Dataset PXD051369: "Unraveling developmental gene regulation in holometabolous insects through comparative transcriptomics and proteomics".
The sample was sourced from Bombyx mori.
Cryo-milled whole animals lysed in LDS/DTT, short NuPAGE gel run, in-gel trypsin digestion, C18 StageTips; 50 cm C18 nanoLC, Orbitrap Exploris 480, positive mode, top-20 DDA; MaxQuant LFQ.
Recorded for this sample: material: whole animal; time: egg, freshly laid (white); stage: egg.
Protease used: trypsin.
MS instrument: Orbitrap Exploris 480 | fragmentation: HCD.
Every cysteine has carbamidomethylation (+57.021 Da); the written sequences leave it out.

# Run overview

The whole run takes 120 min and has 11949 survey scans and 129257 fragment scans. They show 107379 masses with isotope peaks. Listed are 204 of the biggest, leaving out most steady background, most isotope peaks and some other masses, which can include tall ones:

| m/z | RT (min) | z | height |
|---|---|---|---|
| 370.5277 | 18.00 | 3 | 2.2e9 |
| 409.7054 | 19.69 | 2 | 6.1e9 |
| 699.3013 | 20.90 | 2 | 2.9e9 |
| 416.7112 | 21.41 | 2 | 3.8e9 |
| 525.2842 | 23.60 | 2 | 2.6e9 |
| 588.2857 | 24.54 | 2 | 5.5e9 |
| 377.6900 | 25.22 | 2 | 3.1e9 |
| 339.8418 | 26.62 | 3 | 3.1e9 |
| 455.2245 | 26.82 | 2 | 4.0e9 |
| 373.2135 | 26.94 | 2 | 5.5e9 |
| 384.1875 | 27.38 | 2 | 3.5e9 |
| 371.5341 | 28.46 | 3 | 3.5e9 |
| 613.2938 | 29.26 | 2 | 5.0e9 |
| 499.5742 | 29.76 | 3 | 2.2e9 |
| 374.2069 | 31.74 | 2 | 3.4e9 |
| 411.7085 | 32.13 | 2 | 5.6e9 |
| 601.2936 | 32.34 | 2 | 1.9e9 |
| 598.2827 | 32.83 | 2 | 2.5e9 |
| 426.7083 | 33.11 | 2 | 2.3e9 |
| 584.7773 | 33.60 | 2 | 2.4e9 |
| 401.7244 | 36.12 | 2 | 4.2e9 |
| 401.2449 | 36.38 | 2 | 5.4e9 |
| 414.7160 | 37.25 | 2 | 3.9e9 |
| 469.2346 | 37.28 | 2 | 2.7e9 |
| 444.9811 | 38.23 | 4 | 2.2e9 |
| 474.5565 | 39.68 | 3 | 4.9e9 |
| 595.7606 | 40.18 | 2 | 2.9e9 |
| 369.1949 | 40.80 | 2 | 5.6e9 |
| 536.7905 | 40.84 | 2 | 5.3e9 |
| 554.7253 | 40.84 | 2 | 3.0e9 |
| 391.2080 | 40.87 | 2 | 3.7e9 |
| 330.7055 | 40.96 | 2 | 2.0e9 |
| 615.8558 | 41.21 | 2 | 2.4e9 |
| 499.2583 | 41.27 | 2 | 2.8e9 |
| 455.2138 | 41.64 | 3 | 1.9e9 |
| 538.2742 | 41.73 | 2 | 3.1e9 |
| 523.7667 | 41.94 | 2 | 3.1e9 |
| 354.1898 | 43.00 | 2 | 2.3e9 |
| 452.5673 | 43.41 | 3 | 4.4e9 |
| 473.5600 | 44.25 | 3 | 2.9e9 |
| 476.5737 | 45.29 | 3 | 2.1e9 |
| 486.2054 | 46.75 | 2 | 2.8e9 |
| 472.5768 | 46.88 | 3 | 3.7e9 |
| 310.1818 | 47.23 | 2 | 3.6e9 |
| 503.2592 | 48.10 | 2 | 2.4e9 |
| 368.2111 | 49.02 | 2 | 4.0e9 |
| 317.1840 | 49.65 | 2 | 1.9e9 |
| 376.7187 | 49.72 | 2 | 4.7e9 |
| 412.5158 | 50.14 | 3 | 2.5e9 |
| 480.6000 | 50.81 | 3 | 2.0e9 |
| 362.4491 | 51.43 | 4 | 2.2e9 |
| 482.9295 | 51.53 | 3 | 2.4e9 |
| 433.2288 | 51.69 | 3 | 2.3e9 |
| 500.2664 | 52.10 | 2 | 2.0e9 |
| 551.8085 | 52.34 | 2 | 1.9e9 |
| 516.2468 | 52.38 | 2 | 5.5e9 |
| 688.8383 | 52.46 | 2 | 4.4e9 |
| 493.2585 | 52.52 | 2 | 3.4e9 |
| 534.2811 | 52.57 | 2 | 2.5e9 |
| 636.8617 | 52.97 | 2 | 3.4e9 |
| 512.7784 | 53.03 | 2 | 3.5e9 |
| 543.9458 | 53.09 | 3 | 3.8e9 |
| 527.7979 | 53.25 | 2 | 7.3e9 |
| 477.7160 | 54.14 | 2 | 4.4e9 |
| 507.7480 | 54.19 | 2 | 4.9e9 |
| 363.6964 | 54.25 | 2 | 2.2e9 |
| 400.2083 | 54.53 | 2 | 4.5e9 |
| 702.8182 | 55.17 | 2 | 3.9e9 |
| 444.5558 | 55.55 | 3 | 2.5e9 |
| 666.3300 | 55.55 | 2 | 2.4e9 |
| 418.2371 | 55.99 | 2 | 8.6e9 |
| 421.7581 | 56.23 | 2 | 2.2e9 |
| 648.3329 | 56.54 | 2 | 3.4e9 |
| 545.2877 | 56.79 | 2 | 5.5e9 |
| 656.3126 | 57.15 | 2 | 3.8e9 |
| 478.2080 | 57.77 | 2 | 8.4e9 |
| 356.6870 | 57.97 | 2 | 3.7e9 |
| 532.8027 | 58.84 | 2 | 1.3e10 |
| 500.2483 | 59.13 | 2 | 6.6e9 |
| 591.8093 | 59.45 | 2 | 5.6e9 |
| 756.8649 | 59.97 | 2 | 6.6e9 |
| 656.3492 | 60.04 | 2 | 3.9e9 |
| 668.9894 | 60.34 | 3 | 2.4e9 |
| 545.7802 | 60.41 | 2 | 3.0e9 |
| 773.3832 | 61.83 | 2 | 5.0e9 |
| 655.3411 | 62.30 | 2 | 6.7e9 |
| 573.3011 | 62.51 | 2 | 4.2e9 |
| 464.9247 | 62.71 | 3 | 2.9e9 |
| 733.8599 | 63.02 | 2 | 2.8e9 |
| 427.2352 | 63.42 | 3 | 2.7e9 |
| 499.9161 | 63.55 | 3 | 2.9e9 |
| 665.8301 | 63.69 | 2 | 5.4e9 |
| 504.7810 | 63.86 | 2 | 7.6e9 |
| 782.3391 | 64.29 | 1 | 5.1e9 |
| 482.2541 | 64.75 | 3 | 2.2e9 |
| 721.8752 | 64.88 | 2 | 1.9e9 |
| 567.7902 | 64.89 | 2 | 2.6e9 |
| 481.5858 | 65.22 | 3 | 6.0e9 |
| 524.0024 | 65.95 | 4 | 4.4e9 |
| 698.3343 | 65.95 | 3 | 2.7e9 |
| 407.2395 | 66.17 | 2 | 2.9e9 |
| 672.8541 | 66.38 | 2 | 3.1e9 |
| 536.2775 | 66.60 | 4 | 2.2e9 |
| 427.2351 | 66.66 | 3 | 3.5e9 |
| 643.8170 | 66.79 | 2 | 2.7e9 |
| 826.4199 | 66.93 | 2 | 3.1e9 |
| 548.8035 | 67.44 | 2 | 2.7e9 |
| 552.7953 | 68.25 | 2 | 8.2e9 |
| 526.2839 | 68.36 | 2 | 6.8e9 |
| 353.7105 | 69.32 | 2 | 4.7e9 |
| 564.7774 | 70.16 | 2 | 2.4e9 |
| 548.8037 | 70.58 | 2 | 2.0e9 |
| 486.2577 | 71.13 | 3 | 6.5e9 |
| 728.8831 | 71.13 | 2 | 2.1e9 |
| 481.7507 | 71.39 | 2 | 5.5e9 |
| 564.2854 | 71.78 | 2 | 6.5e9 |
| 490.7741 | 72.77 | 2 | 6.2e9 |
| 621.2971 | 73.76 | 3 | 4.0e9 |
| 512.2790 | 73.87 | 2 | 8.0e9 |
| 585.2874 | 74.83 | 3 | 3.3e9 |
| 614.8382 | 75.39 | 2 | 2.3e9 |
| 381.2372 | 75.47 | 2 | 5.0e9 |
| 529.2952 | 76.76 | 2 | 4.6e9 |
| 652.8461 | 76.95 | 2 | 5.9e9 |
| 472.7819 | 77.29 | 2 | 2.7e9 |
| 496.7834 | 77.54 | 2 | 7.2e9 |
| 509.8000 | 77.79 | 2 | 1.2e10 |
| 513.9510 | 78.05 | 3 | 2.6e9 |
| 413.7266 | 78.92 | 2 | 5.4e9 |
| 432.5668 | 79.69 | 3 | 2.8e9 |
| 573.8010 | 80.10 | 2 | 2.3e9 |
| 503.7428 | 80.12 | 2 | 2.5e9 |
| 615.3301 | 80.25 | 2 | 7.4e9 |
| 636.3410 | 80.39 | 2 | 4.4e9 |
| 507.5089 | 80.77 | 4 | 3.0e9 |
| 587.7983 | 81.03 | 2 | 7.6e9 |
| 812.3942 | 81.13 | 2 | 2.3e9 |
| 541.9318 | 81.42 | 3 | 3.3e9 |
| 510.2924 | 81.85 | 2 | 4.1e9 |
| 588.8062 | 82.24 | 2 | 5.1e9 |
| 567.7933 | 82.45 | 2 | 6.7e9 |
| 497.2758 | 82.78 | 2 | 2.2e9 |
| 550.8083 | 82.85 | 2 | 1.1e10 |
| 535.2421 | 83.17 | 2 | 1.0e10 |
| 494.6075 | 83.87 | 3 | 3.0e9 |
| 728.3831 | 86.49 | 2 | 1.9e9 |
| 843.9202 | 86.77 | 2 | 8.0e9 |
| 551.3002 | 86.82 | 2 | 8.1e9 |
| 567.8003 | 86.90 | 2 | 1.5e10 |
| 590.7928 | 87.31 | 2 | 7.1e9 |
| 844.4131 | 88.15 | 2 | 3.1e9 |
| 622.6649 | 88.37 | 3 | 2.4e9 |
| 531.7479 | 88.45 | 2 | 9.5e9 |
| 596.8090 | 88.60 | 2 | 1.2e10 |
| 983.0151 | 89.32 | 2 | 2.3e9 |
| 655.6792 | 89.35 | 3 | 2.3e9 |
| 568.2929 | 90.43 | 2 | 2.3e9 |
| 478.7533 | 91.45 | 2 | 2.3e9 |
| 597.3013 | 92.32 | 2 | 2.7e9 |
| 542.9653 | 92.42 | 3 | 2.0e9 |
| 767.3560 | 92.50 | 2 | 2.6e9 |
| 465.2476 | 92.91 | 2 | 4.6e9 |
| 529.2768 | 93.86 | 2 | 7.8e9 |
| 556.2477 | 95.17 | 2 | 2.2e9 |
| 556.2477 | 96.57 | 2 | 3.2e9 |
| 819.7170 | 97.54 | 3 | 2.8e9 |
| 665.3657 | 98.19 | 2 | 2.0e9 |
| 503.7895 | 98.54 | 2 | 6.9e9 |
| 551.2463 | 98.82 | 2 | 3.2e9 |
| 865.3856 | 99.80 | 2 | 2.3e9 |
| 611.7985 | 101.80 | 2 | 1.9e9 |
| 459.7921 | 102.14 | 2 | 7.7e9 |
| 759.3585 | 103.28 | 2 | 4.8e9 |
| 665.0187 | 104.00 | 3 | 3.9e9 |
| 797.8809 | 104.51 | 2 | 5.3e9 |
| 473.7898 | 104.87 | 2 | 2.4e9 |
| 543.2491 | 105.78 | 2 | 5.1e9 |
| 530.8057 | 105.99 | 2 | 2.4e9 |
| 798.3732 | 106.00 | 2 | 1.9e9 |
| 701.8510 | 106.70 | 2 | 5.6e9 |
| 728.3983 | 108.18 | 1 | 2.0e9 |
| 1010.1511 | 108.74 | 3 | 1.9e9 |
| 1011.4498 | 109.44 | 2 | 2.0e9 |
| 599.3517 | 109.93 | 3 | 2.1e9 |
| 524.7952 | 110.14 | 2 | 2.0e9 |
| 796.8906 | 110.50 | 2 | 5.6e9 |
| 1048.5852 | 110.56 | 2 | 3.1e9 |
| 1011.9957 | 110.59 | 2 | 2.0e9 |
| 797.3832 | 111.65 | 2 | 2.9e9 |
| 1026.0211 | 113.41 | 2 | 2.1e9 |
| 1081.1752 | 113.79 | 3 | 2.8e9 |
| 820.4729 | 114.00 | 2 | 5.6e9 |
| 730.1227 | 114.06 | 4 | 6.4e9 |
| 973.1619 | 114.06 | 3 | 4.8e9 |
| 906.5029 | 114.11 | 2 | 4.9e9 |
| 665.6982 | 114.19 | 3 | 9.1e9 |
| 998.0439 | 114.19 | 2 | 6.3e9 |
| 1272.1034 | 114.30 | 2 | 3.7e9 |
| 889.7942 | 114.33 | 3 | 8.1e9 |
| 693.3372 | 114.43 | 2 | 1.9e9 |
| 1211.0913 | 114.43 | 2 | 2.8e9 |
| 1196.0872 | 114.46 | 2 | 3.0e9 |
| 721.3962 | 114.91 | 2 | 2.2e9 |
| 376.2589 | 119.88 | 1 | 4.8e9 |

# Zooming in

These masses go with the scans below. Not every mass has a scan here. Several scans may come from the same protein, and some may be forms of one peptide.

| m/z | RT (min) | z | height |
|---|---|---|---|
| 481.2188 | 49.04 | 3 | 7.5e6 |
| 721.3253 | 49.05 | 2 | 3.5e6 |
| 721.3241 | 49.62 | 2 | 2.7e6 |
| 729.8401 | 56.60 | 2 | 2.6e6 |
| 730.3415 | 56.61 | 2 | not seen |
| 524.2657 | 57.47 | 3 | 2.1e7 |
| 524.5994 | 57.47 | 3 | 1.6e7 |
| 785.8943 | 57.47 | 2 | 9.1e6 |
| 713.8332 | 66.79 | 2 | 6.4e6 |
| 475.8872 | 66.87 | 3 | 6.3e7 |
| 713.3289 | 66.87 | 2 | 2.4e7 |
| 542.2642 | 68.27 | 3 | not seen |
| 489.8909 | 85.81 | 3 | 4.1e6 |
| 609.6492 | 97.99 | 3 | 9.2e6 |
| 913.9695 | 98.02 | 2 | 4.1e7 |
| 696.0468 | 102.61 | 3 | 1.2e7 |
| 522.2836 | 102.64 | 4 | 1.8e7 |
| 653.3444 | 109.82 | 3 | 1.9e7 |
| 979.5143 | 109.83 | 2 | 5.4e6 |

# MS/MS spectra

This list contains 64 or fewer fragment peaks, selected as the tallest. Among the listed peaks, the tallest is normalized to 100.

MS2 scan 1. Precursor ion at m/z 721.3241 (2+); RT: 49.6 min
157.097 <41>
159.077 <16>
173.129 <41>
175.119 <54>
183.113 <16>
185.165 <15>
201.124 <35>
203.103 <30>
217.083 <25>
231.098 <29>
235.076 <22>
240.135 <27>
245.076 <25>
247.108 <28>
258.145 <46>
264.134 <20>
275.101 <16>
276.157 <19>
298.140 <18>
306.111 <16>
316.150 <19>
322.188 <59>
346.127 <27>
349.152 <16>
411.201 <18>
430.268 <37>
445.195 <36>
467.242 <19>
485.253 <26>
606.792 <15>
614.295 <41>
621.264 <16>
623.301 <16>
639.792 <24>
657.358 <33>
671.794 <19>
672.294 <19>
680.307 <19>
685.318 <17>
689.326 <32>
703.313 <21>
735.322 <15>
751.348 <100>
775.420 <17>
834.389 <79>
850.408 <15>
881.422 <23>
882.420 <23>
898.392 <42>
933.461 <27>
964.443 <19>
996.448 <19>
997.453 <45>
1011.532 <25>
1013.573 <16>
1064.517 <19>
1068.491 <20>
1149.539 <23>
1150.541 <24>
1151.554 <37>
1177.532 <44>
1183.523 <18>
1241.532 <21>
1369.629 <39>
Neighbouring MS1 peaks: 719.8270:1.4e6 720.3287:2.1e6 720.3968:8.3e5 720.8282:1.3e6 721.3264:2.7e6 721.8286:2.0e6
Likeliest peptide: VTDEVM(ox)HEYFR (0.99)
Labelled peaks:
- 175.119: y1
- 322.188: y2
- 485.253: y3
- 614.295: y4
- 751.348: y5
- 898.392: y6
- 997.453: y7
- 1241.532: y9
- 621.264: y9^2
- 671.794: y10^2
- 201.124: b2
- 316.150: b3
- 445.195: b4
- 467.242: y3-H2O
- 834.389: y6-CH4SO
- 933.461: y7-CH4SO
- 1177.532: y9-CH4SO
- 639.792: y10-CH4SO^2
- 183.113: b2-H2O
- 298.140: b3-H2O
- 173.129: a2
- 689.326: precursor-CH4SO^2
- 346.127: int. TDE
- 672.294: y10^2 isotope

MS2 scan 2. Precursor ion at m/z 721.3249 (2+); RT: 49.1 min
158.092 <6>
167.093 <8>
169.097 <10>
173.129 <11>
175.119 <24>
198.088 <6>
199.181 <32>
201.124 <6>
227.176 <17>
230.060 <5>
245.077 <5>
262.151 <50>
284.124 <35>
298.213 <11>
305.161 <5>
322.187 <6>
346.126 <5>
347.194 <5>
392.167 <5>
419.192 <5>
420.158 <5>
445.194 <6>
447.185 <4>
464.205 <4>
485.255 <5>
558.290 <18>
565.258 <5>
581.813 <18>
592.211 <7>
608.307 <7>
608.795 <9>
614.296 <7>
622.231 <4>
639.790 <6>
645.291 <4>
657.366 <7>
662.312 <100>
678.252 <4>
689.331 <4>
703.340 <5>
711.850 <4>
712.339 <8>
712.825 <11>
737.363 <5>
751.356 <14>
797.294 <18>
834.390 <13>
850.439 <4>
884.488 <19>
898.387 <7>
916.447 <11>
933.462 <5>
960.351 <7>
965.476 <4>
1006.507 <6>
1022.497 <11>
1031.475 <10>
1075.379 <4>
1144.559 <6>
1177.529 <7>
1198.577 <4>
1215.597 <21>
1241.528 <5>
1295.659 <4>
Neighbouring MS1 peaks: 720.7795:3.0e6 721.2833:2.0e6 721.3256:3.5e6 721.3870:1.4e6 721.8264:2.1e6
The same precursor as scan 1. Shared peaks include scan 1's b4, y1, y2, y3, y4, y5, y6 and y9.
Likeliest peptide: VTDEVM(ox)HEYFR (0.99)
Labelled peaks:
- 175.119: y1
- 322.187: y2
- 485.255: y3
- 614.296: y4
- 751.356: y5
- 898.387: y6
- 1241.528: y9
- 201.124: b2
- 445.194: b4
- 158.092: y1-NH3
- 305.161: y2-NH3
- 834.390: y6-CH4SO
- 933.462: y7-CH4SO
- 1177.529: y9-CH4SO
- 173.129: a2
- 689.331: precursor-CH4SO^2
Probably co-isolated: LIAIDSRDPNAEK/2 at m/z 721.39, with b2 227.176, b3 298.213, y3 347.194, y5 558.290, b8 884.488, y8 916.447, y9 1031.475, y10 1144.559, y11 1215.597, b12 1295.659

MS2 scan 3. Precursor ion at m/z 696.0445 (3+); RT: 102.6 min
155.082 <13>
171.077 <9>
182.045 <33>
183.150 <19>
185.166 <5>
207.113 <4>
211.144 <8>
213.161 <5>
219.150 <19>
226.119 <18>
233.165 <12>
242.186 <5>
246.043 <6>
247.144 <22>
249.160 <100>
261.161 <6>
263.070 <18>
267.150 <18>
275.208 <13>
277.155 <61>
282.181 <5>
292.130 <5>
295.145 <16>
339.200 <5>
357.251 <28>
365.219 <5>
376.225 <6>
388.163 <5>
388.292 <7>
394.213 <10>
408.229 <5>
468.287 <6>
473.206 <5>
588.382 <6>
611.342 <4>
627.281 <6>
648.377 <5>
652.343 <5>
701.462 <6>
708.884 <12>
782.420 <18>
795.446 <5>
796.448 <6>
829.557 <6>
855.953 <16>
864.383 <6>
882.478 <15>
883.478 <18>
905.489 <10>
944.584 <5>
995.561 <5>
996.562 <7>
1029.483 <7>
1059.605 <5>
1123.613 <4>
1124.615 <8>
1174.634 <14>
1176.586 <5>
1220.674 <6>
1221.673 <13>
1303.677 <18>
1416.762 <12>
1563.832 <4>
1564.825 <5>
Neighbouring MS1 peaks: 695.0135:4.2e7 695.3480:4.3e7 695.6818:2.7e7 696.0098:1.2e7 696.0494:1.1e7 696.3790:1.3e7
Likeliest peptide: YLVFFLEDDDKLAEIKK (0.99)
Labelled peaks:
- 275.208: y2
- 388.292: y3
- 701.462: y6
- 829.557: y7
- 944.584: y8
- 1059.605: y9
- 1174.634: y10
- 1303.677: y11
- 652.343: y11^2
- 1416.762: y12
- 708.884: y12^2
- 1563.832: y13
- 782.420: y13^2
- 855.953: y14^2
- 905.489: y15^2
- 277.155: b2
- 376.225: b3
- 249.160: a2
- 185.166: int. LV-CO
- 213.161: int. LV
- 219.150: int. VF-CO
- 233.165: int. FL-CO
- 242.186: int. KL
- 247.144: int. VF
- 261.161: int. FL
- 267.150: int. FF-CO
- 295.145: int. FF
- 394.213: int. VFF
- 408.229: int. FFL
- 1564.825: y13 isotope
Probably co-isolated: DM(ox)PIATM(ox)APGALSFYQPLK/3 at m/z 695.01, with b2 263.070, y3 357.251, b4 473.206, y5 648.377, y6 795.446, y7 882.478, y8 995.561, y10 1123.613, y11 1220.674

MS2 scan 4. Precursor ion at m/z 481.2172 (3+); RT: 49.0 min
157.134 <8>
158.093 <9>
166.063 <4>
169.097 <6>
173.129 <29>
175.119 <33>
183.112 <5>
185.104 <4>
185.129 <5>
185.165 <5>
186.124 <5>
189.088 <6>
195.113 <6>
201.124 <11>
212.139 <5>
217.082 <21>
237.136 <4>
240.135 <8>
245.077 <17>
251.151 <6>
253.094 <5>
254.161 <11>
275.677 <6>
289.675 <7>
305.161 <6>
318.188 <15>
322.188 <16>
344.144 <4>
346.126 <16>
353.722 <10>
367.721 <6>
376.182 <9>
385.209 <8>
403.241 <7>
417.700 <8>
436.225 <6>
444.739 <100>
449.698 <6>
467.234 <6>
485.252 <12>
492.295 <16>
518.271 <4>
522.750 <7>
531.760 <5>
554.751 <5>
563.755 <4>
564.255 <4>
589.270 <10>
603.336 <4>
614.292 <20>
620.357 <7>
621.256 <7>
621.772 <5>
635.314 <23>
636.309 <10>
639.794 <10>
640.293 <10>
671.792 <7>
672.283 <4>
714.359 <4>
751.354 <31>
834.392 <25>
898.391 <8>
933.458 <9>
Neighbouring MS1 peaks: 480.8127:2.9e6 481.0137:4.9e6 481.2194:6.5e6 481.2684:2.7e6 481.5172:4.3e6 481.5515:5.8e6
The same neutral mass as scan 1, at another charge. Shared peaks include scan 1's b2, y1, y2, y3, y4, y5, y6 and y10^2.
Likeliest peptide: VTDEVM(ox)HEYFR (0.99)
Labelled peaks:
- 175.119: y1
- 322.188: y2
- 485.252: y3
- 614.292: y4
- 751.354: y5
- 376.182: y5^2
- 898.391: y6
- 449.698: y6^2
- 563.755: y8^2
- 671.792: y10^2
- 201.124: b2
- 158.093: y1-NH3
- 305.161: y2-NH3
- 834.392: y6-CH4SO
- 417.700: y6-CH4SO^2
- 933.458: y7-CH4SO
- 554.751: y8-H2O^2
- 639.794: y10-CH4SO^2
- 183.112: b2-H2O
- 173.129: a2
- 344.144: int. DEV
- 346.126: int. TDE
- 564.255: y8^2 isotope
- 640.293: y10-CH4SO^2 isotope

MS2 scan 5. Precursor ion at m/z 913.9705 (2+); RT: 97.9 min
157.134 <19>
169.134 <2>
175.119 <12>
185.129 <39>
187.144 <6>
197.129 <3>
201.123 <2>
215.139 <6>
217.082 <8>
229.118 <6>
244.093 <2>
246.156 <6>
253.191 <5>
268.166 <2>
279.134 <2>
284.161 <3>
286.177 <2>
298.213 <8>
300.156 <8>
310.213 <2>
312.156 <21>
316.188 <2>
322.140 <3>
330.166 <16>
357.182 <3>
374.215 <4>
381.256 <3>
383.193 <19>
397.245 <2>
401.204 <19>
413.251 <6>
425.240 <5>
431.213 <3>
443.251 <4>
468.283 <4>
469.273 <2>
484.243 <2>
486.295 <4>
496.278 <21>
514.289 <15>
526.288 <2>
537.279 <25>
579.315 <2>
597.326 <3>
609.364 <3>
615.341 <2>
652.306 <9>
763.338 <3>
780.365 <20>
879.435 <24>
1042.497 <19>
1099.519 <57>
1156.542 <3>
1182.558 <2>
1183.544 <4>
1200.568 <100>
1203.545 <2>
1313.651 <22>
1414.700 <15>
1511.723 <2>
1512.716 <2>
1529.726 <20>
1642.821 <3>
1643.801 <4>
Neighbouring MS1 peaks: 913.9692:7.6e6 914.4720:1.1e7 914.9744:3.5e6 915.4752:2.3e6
Likeliest peptide: IAIDTITGYVQDYQAR (0.99)
Labelled peaks:
- 175.119: y1
- 246.156: y2
- 374.215: y3
- 537.279: y4
- 652.306: y5
- 780.365: y6
- 879.435: y7
- 1042.497: y8
- 1099.519: y9
- 1200.568: y10
- 1313.651: y11
- 1414.700: y12
- 1529.726: y13
- 1642.821: y14
- 185.129: b2
- 298.213: b3
- 514.289: b5
- 763.338: y6-NH3
- 1182.558: y10-H2O
- 1183.544: y10-NH3
- 1511.723: y13-H2O
- 496.278: b5-H2O
- 609.364: b6-H2O
- 157.134: a2
- 486.295: a5
- 187.144: int. TI-CO
- 197.129: int. TI-H2O
- 201.123: int. ID-CO
- 215.139: int. TI
- 217.082: int. DT
- 229.118: int. ID
- 244.093: int. QD
- 300.156: int. AID
- 312.156: int. IDT-H2O
- 316.188: int. TIT
- 322.140: int. TGY
- 330.166: int. IDT
- 401.204: int. AIDT
- 431.213: int. DTIT
- 443.251: int. IDTI
- 1512.716: y13-H2O isotope

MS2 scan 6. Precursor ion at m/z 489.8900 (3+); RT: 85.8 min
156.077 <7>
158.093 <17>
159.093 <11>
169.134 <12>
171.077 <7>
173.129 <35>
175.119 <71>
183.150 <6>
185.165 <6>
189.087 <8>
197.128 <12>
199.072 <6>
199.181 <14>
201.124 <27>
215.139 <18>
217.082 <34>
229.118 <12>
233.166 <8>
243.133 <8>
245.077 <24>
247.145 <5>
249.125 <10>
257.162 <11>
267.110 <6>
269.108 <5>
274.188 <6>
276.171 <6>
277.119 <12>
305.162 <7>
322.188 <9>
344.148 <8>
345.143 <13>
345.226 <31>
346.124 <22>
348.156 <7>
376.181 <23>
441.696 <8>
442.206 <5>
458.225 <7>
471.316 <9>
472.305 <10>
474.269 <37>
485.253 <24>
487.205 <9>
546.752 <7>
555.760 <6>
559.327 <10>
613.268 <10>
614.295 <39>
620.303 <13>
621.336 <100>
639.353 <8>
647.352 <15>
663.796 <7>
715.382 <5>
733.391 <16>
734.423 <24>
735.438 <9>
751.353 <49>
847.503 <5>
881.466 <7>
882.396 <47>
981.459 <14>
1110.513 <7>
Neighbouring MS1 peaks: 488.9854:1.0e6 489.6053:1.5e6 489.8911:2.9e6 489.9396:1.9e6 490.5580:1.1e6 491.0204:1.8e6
Against scan 2, the neutral mass is about 26.01 Da heavier. Shared peaks include scan 2's y1, y2, y3, y4 and y5.
Likeliest peptide: (ac)-VTDEVMHEYFR (0.85)
Labelled peaks:
- 175.119: y1
- 322.188: y2
- 485.253: y3
- 614.295: y4
- 751.353: y5
- 376.181: y5^2
- 882.396: y6
- 441.696: y6^2
- 981.459: y7
- 1110.513: y8
- 555.760: y8^2
- 613.268: y9^2
- 663.796: y10^2
- 243.133: b2
- 487.205: b4
- 158.093: y1-NH3
- 305.162: y2-NH3
- 546.752: y8-H2O^2
- 215.139: a2
- 344.148: int. DEV
- 346.124: int. TDE

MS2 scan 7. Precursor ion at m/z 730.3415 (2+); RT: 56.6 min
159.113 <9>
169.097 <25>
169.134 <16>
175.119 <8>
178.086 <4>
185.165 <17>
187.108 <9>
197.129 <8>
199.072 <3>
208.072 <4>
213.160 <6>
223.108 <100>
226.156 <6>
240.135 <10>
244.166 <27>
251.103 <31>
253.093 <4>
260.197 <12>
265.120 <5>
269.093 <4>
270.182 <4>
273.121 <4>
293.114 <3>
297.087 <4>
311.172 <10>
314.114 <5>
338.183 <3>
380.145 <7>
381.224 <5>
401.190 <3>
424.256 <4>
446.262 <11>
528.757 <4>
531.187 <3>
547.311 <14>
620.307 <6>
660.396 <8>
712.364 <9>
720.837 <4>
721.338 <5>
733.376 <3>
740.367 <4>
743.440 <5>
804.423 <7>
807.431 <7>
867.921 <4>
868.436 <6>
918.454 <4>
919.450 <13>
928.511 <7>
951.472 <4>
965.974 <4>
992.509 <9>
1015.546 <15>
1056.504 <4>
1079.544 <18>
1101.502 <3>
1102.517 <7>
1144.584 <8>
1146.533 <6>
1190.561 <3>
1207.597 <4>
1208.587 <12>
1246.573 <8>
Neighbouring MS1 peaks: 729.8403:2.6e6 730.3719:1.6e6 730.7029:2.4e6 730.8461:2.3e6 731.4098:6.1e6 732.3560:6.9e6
Likeliest peptide: SYESGQM(ox)LTGELK via the M+1 peak (0.99)
Labelled peaks:
- 260.197: y2
- 446.262: y4
- 547.311: y5
- 660.396: y6
- 807.431: y7
- 992.509: y9
- 1079.544: y10
- 1208.587: y11
- 251.103: b2
- 380.145: b3
- 918.454: y8-NH3
- 928.511: y9-CH4SO
- 1015.546: y10-CH4SO
- 1144.584: y11-CH4SO
- 223.108: a2
- 720.837: precursor-H2O^2
- 721.338: precursor-NH3^2
- 265.120: int. YE-CO
- 273.121: int. SGQ
- 293.114: int. YE
- 919.450: y8-NH3 isotope

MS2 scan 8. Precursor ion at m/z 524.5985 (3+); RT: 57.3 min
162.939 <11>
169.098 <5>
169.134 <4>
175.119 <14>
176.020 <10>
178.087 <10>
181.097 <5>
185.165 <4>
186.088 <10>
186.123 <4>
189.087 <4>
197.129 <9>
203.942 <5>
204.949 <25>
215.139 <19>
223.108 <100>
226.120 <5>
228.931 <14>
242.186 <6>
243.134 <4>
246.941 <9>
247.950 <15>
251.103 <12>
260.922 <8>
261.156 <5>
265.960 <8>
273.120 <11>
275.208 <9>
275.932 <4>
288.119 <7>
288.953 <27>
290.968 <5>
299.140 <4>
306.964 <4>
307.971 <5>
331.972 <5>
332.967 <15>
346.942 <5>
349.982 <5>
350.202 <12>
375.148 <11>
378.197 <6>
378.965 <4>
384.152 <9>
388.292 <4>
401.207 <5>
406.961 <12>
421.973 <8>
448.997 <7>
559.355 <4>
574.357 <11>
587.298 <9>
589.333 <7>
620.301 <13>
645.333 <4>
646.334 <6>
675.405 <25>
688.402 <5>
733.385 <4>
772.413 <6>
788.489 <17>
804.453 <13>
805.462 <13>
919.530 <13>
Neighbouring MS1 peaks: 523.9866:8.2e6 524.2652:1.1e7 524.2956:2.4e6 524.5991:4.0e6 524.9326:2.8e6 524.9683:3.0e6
Likeliest peptide: SYESGQMLTGELKK via the M+1 peak (0.99)
Labelled peaks:
- 275.208: y2
- 388.292: y3
- 574.357: y5
- 675.405: y6
- 788.489: y7
- 919.530: y8
- 251.103: b2
- 223.108: a2
- 273.120: int. SGQ
- 288.119: int. TGE
- 401.207: int. LTGE

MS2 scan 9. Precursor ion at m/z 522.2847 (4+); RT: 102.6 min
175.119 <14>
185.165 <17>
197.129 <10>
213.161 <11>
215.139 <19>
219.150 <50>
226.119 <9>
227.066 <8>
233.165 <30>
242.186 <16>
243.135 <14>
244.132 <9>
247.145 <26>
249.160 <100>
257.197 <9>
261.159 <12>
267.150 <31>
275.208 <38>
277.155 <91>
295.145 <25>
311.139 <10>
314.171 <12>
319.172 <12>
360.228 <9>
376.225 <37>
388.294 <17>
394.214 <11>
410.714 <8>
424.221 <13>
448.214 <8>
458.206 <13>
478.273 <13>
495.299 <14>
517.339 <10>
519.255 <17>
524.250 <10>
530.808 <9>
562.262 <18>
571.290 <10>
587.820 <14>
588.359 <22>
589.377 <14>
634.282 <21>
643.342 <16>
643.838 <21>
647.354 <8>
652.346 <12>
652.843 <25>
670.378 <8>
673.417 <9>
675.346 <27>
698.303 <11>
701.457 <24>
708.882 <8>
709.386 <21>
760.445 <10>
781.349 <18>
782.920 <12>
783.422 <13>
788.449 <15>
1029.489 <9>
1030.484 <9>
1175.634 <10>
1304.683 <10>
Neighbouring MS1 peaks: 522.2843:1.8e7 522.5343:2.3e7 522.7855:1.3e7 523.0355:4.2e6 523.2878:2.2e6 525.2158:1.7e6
The same neutral mass as scan 3, at another charge and at about the same time. Shared peaks include scan 3's b2, b3, y2, y3, y6, y11^2 and y12^2.
Likeliest peptide: YLVFFLEDDDKLAEIKK (0.99)
Labelled peaks:
- 275.208: y2
- 388.294: y3
- 517.339: y4
- 701.457: y6
- 587.820: y10^2
- 652.346: y11^2
- 708.882: y12^2
- 277.155: b2
- 376.225: b3
- 257.197: y2-H2O
- 643.342: y11-H2O^2
- 643.838: y11-NH3^2
- 249.160: a2
- 314.171: int. LAE
- 360.228: int. LVF
- 394.214: int. VFF

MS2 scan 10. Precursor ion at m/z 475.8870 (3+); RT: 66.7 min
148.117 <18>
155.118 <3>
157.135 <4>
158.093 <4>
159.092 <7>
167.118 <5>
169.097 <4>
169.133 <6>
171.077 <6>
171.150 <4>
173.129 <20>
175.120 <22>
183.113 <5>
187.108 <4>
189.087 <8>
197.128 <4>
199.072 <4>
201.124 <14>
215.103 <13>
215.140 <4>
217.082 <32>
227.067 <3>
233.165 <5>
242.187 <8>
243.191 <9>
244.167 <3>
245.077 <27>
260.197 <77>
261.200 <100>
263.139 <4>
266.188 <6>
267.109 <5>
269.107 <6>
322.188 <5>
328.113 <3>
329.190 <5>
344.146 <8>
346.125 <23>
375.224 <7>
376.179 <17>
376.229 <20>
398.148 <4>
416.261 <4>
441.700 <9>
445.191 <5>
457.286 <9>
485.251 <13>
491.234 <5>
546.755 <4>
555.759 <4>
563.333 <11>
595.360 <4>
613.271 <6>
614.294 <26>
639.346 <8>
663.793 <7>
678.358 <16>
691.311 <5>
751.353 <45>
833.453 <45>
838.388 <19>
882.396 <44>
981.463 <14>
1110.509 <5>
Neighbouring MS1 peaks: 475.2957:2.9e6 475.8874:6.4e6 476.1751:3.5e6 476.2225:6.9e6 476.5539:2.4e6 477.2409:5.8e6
Against scan 4, the neutral mass is about 15.99 Da lighter. Shared peaks include that scan's b2, y1, y2, y3, y4, y5 and y5^2. Shifted by that mass, divided by the ion's charge: that scan's y6 to 882.396, y6^2 to 441.700, y8^2 to 555.759, y10^2 to 663.793.
Likeliest peptide: VTDEVMHEYFR (0.99)
Labelled peaks:
- 175.120: y1
- 322.188: y2
- 485.251: y3
- 614.294: y4
- 751.353: y5
- 376.179: y5^2
- 882.396: y6
- 441.700: y6^2
- 981.463: y7
- 491.234: y7^2
- 1110.509: y8
- 555.759: y8^2
- 613.271: y9^2
- 663.793: y10^2
- 201.124: b2
- 445.191: b4
- 158.093: y1-NH3
- 546.755: y8-H2O^2
- 183.113: b2-H2O
- 173.129: a2
- 328.113: int. TDE-H2O
- 344.146: int. DEV
- 346.125: int. TDE
- 398.148: int. MHE

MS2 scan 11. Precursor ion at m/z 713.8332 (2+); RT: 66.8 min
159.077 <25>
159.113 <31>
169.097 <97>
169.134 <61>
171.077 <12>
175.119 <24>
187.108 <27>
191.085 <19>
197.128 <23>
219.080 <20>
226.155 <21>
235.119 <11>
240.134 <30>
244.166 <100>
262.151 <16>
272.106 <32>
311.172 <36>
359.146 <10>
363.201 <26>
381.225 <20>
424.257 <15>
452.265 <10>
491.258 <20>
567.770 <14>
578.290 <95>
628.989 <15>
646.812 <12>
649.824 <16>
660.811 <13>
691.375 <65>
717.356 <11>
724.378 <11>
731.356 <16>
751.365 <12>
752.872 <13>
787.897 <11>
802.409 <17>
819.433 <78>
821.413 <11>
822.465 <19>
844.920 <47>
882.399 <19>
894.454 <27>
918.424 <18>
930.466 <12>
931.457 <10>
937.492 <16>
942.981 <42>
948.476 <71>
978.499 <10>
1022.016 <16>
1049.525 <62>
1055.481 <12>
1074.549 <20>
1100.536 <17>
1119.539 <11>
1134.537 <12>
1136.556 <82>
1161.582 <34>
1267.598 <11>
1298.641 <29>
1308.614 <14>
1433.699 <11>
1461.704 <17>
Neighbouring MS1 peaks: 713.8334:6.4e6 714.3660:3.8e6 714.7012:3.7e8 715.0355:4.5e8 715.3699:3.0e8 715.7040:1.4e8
Likeliest peptide: VTDEVMHEYFR via the M+1 peak (0.25)
Labelled peaks:
- 175.119: y1
- 751.365: y5
- 882.399: y6

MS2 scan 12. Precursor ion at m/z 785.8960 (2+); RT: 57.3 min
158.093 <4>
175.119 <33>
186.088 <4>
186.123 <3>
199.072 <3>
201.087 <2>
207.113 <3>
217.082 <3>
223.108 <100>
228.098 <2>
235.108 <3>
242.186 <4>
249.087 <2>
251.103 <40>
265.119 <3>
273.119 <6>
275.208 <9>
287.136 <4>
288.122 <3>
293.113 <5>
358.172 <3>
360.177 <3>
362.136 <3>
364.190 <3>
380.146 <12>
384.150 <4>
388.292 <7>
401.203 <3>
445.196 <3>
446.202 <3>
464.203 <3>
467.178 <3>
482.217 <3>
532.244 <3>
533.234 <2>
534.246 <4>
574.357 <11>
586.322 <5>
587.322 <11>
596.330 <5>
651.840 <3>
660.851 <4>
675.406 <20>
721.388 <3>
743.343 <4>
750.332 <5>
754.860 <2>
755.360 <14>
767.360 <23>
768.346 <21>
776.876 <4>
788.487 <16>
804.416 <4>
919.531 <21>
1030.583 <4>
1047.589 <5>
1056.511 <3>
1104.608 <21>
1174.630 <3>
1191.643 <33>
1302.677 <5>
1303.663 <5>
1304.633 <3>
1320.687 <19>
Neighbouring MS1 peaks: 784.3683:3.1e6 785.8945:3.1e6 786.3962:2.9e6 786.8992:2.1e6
Likeliest peptide: SYESGQMLTGELKK (0.99)
Labelled peaks:
- 275.208: y2
- 388.292: y3
- 574.357: y5
- 675.406: y6
- 788.487: y7
- 919.531: y8
- 1047.589: y9
- 1104.608: y10
- 1191.643: y11
- 596.330: y11^2
- 1320.687: y12
- 660.851: y12^2
- 251.103: b2
- 380.146: b3
- 467.178: b4
- 587.322: y11-H2O^2
- 1302.677: y12-H2O
- 1303.663: y12-NH3
- 651.840: y12-H2O^2
- 362.136: b3-H2O
- 223.108: a2
- 158.093: int. GQ-CO
- 186.088: int. GQ
- 199.072: int. ES-H2O
- 217.082: int. ES
- 242.186: int. LK
- 265.119: int. YE-CO
- 273.119: int. SGQ
- 288.122: int. TGE
- 293.113: int. YE
- 401.203: int. LTGE

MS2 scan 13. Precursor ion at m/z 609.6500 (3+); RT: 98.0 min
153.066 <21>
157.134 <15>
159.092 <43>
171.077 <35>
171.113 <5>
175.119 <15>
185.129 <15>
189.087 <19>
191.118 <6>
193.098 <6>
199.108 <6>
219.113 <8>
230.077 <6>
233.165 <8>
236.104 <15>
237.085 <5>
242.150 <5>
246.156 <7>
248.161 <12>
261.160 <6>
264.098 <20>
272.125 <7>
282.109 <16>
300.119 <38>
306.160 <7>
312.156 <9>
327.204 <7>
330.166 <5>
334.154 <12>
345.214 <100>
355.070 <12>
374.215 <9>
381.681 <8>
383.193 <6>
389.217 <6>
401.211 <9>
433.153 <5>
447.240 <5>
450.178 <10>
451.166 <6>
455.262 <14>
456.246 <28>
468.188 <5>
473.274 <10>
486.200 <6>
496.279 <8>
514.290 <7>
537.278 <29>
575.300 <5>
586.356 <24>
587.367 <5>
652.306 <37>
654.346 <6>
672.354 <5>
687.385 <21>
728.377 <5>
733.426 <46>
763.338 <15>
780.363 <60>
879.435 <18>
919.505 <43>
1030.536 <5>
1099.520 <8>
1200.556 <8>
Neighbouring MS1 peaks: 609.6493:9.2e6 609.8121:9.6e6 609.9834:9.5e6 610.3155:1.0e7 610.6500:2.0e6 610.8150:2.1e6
The same neutral mass as scan 5, at another charge and at about the same time. Shared peaks include scan 5's y2, y3, y4, y5, y6, y7, y9 and y10.
Likeliest peptide: IAIDTITGYVQDYQAR (0.99)
Labelled peaks:
- 175.119: y1
- 246.156: y2
- 374.215: y3
- 537.278: y4
- 652.306: y5
- 780.363: y6
- 879.435: y7
- 1099.520: y9
- 1200.556: y10
- 185.129: b2
- 514.290: b5
- 763.338: y6-NH3
- 381.681: y6-H2O^2
- 496.279: b5-H2O
- 157.134: a2
- 312.156: int. IDT-H2O
- 330.166: int. IDT

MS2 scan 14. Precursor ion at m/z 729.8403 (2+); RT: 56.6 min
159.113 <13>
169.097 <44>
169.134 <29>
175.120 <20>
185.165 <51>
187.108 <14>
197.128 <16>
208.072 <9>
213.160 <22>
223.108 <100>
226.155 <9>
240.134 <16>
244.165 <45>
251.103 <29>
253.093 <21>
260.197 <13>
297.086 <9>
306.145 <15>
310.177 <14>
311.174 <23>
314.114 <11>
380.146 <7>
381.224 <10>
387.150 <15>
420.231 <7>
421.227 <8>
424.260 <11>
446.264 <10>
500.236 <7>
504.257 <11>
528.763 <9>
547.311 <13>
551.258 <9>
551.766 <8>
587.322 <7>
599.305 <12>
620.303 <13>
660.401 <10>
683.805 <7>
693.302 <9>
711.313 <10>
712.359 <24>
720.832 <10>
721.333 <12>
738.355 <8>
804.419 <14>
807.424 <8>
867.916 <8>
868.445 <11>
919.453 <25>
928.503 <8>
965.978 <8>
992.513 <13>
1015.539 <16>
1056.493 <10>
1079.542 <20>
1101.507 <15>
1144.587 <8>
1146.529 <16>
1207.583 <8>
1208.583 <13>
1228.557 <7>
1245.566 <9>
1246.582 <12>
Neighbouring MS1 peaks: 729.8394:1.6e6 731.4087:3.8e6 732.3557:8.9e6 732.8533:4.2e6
Compared with scan 12, the neutral mass is about 112.11 Da lighter. Recurring here: that scan's b2 and b3. Shifted by that mass: that scan's y8 to 807.424 (y7 here), y10 to 992.513 (y9 here), y11 to 1079.542 (y10 here), y12 to 1208.583 (y11 here).
Likeliest peptide: SYESGQM(ox)LTGELK (0.99)
Labelled peaks:
- 260.197: y2
- 446.264: y4
- 547.311: y5
- 660.401: y6
- 807.424: y7
- 992.513: y9
- 1079.542: y10
- 1208.583: y11
- 251.103: b2
- 380.146: b3
- 1015.539: y10-CH4SO
- 1144.587: y11-CH4SO
- 223.108: a2
- 720.832: precursor-H2O^2
- 721.333: precursor-NH3^2

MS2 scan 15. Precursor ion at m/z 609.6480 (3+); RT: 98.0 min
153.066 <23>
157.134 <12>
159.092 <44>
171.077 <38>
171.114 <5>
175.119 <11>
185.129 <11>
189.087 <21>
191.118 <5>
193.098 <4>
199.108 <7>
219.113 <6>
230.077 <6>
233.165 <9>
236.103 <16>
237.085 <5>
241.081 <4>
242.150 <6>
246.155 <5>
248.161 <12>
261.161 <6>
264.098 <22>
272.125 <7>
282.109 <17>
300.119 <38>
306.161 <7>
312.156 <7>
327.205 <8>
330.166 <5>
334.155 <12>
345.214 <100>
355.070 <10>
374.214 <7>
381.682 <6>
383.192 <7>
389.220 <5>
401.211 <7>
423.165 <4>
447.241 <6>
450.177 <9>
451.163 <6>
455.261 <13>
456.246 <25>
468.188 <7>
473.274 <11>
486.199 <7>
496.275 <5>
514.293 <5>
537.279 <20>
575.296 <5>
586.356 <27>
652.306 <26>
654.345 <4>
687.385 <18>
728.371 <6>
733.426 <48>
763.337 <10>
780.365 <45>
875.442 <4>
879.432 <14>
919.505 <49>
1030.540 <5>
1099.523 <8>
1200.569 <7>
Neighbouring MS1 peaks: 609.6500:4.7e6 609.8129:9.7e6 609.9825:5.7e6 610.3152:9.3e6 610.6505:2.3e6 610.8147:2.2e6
The same neutral mass as scan 5, at another charge and at about the same time. Recurring here: that scan's y2, y3, y4, y5, y6, y7, y9 and y10.
Likeliest peptide: IAIDTITGYVQDYQAR (0.99)
Labelled peaks:
- 175.119: y1
- 246.155: y2
- 374.214: y3
- 537.279: y4
- 652.306: y5
- 780.365: y6
- 879.432: y7
- 1099.523: y9
- 1200.569: y10
- 185.129: b2
- 514.293: b5
- 763.337: y6-NH3
- 381.682: y6-H2O^2
- 496.275: b5-H2O
- 157.134: a2
- 312.156: int. IDT-H2O
- 330.166: int. IDT

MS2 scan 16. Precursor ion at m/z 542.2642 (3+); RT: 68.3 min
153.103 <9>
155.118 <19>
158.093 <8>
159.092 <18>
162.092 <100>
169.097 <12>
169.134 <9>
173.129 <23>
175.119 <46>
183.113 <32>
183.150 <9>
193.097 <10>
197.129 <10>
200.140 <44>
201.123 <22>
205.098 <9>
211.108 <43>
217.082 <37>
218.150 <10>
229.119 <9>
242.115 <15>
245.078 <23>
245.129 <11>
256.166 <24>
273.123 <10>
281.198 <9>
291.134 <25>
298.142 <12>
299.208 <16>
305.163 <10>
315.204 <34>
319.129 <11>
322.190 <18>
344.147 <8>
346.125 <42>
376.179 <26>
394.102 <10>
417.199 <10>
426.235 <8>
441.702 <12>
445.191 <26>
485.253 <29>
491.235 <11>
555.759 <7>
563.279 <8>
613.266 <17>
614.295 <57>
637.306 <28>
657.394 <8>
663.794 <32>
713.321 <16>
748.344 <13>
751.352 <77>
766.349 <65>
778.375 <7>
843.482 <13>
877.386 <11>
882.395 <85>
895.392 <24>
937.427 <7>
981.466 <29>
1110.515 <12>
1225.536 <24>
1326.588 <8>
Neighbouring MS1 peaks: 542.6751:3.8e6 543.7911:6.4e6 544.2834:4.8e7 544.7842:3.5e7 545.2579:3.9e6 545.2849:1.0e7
Compared with scan 10, the neutral mass is about 199.13 Da heavier. Shared peaks include that scan's y6, y6^2, y7, y7^2, y8, y8^2, y9^2 and y10^2.
Likeliest peptide: AKVTDEVMHEYFR (0.99)
Labelled peaks:
- 175.119: y1
- 322.190: y2
- 485.253: y3
- 614.295: y4
- 751.352: y5
- 376.179: y5^2
- 882.395: y6
- 441.702: y6^2
- 981.466: y7
- 491.235: y7^2
- 1110.515: y8
- 555.759: y8^2
- 1225.536: y9
- 613.266: y9^2
- 1326.588: y10
- 663.794: y10^2
- 713.321: y11^2
- 200.140: b2
- 299.208: b3
- 158.093: y1-NH3
- 305.163: y2-NH3
- 183.113: b2-NH3
- 281.198: b3-H2O
- 173.129: int. VT-CO
- 201.123: int. VT
- 211.108: int. EV-H2O
- 217.082: int. TD
- 229.119: int. EV
- 245.078: int. DE
- 344.147: int. DEV
- 346.125: int. TDE
- 445.191: int. VTDE

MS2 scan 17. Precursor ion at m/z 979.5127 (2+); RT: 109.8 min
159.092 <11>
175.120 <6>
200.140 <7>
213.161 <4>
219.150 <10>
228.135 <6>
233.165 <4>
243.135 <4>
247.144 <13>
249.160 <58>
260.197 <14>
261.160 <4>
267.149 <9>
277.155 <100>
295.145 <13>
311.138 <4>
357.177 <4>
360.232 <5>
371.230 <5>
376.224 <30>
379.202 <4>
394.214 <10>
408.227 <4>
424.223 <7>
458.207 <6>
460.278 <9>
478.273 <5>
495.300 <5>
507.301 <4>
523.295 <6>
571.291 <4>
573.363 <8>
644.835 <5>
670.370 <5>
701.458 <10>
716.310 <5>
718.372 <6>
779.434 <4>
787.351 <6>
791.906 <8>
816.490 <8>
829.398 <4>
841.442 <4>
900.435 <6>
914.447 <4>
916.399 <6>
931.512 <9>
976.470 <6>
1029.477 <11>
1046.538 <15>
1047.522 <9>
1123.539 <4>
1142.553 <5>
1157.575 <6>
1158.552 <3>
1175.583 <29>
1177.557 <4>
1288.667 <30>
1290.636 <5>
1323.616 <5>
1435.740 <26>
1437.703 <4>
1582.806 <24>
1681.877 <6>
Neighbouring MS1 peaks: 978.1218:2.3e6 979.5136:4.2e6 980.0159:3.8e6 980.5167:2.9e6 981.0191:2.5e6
Against scan 9, this peptide measures about 128.10 Da lighter. The peaks in common include scan 9's b2 and b3. Moved by the same mass, divided by the ion's charge: scan 9's y3 to 260.197 (y2 here), y6 to 573.363 (y5 here), y12^2 to 644.835 (y11^2 here).
Likeliest peptide: YLVFFLEDDDKLAEIK (0.99)
Labelled peaks:
- 260.197: y2
- 460.278: y4
- 573.363: y5
- 701.458: y6
- 816.490: y7
- 931.512: y8
- 1046.538: y9
- 1175.583: y10
- 1288.667: y11
- 644.835: y11^2
- 1435.740: y12
- 718.372: y12^2
- 1582.806: y13
- 791.906: y13^2
- 1681.877: y14
- 841.442: y14^2
- 277.155: b2
- 376.224: b3
- 523.295: b4
- 1142.553: b9
- 371.230: y3-H2O
- 1157.575: y10-H2O
- 1158.552: y10-NH3
- 249.160: a2
- 495.300: a4
- 213.161: int. LV
- 219.150: int. VF-CO
- 233.165: int. FL-CO
- 243.135: int. LE
- 247.144: int. VF
- 261.160: int. FL
- 267.149: int. FF-CO
- 295.145: int. FF
- 360.232: int. LVF
- 394.214: int. VFF
- 408.227: int. FFL
- 507.301: int. LVFF

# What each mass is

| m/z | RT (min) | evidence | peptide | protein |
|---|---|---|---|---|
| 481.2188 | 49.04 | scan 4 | VTDEVM(ox)HEYFR | Tryptophan--tRNA ligase, cytoplasmic (A0A8R1WEP8) |
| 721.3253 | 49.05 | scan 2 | VTDEVM(ox)HEYFR | Tryptophan--tRNA ligase, cytoplasmic (A0A8R1WEP8) |
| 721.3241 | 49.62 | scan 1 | VTDEVM(ox)HEYFR | Tryptophan--tRNA ligase, cytoplasmic (A0A8R1WEP8) |
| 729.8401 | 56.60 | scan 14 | SYESGQM(ox)LTGELK | Tryptophan--tRNA ligase, cytoplasmic (A0A8R1WEP8) |
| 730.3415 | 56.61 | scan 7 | SYESGQM(ox)LTGELK via the M+1 peak | Tryptophan--tRNA ligase, cytoplasmic (A0A8R1WEP8) |
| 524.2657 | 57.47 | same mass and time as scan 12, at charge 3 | SYESGQMLTGELKK | Tryptophan--tRNA ligase, cytoplasmic (A0A8R1WEP8) |
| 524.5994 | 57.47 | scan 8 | SYESGQMLTGELKK via the M+1 peak | Tryptophan--tRNA ligase, cytoplasmic (A0A8R1WEP8) |
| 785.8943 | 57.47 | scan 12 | SYESGQMLTGELKK | Tryptophan--tRNA ligase, cytoplasmic (A0A8R1WEP8) |
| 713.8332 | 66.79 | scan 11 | VTDEVMHEYFR via the M+1 peak (only a guess) | Tryptophan--tRNA ligase, cytoplasmic (A0A8R1WEP8), if the peptide is right |
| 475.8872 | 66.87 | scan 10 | VTDEVMHEYFR | Tryptophan--tRNA ligase, cytoplasmic (A0A8R1WEP8) |
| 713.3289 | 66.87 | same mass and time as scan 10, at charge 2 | VTDEVMHEYFR | Tryptophan--tRNA ligase, cytoplasmic (A0A8R1WEP8) |
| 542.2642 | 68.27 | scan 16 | AKVTDEVMHEYFR | Tryptophan--tRNA ligase, cytoplasmic (A0A8R1WEP8) |
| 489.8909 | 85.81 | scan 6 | (ac)-VTDEVMHEYFR | Tryptophan--tRNA ligase, cytoplasmic (A0A8R1WEP8) |
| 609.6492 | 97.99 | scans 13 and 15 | IAIDTITGYVQDYQAR | Tryptophan--tRNA ligase, cytoplasmic (A0A8R1WEP8) |
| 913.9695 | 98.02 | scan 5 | IAIDTITGYVQDYQAR | Tryptophan--tRNA ligase, cytoplasmic (A0A8R1WEP8) |
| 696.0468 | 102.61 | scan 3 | YLVFFLEDDDKLAEIKK | Tryptophan--tRNA ligase, cytoplasmic (A0A8R1WEP8) |
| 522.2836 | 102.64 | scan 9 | YLVFFLEDDDKLAEIKK | Tryptophan--tRNA ligase, cytoplasmic (A0A8R1WEP8) |
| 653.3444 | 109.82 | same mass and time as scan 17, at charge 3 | YLVFFLEDDDKLAEIK | Tryptophan--tRNA ligase, cytoplasmic (A0A8R1WEP8) |
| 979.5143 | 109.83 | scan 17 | YLVFFLEDDDKLAEIK | Tryptophan--tRNA ligase, cytoplasmic (A0A8R1WEP8) |

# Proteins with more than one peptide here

- Scans 1, 2, 3, 4, 5, 6, 7, 8, 9, 10, 12, 13, 14, 15, 16 and 17: 7 peptides of Tryptophan--tRNA ligase, cytoplasmic (A0A8R1WEP8). These scans cover residues 334-380 and 382-394 of its 400 residues. Scan 11 may belong here too.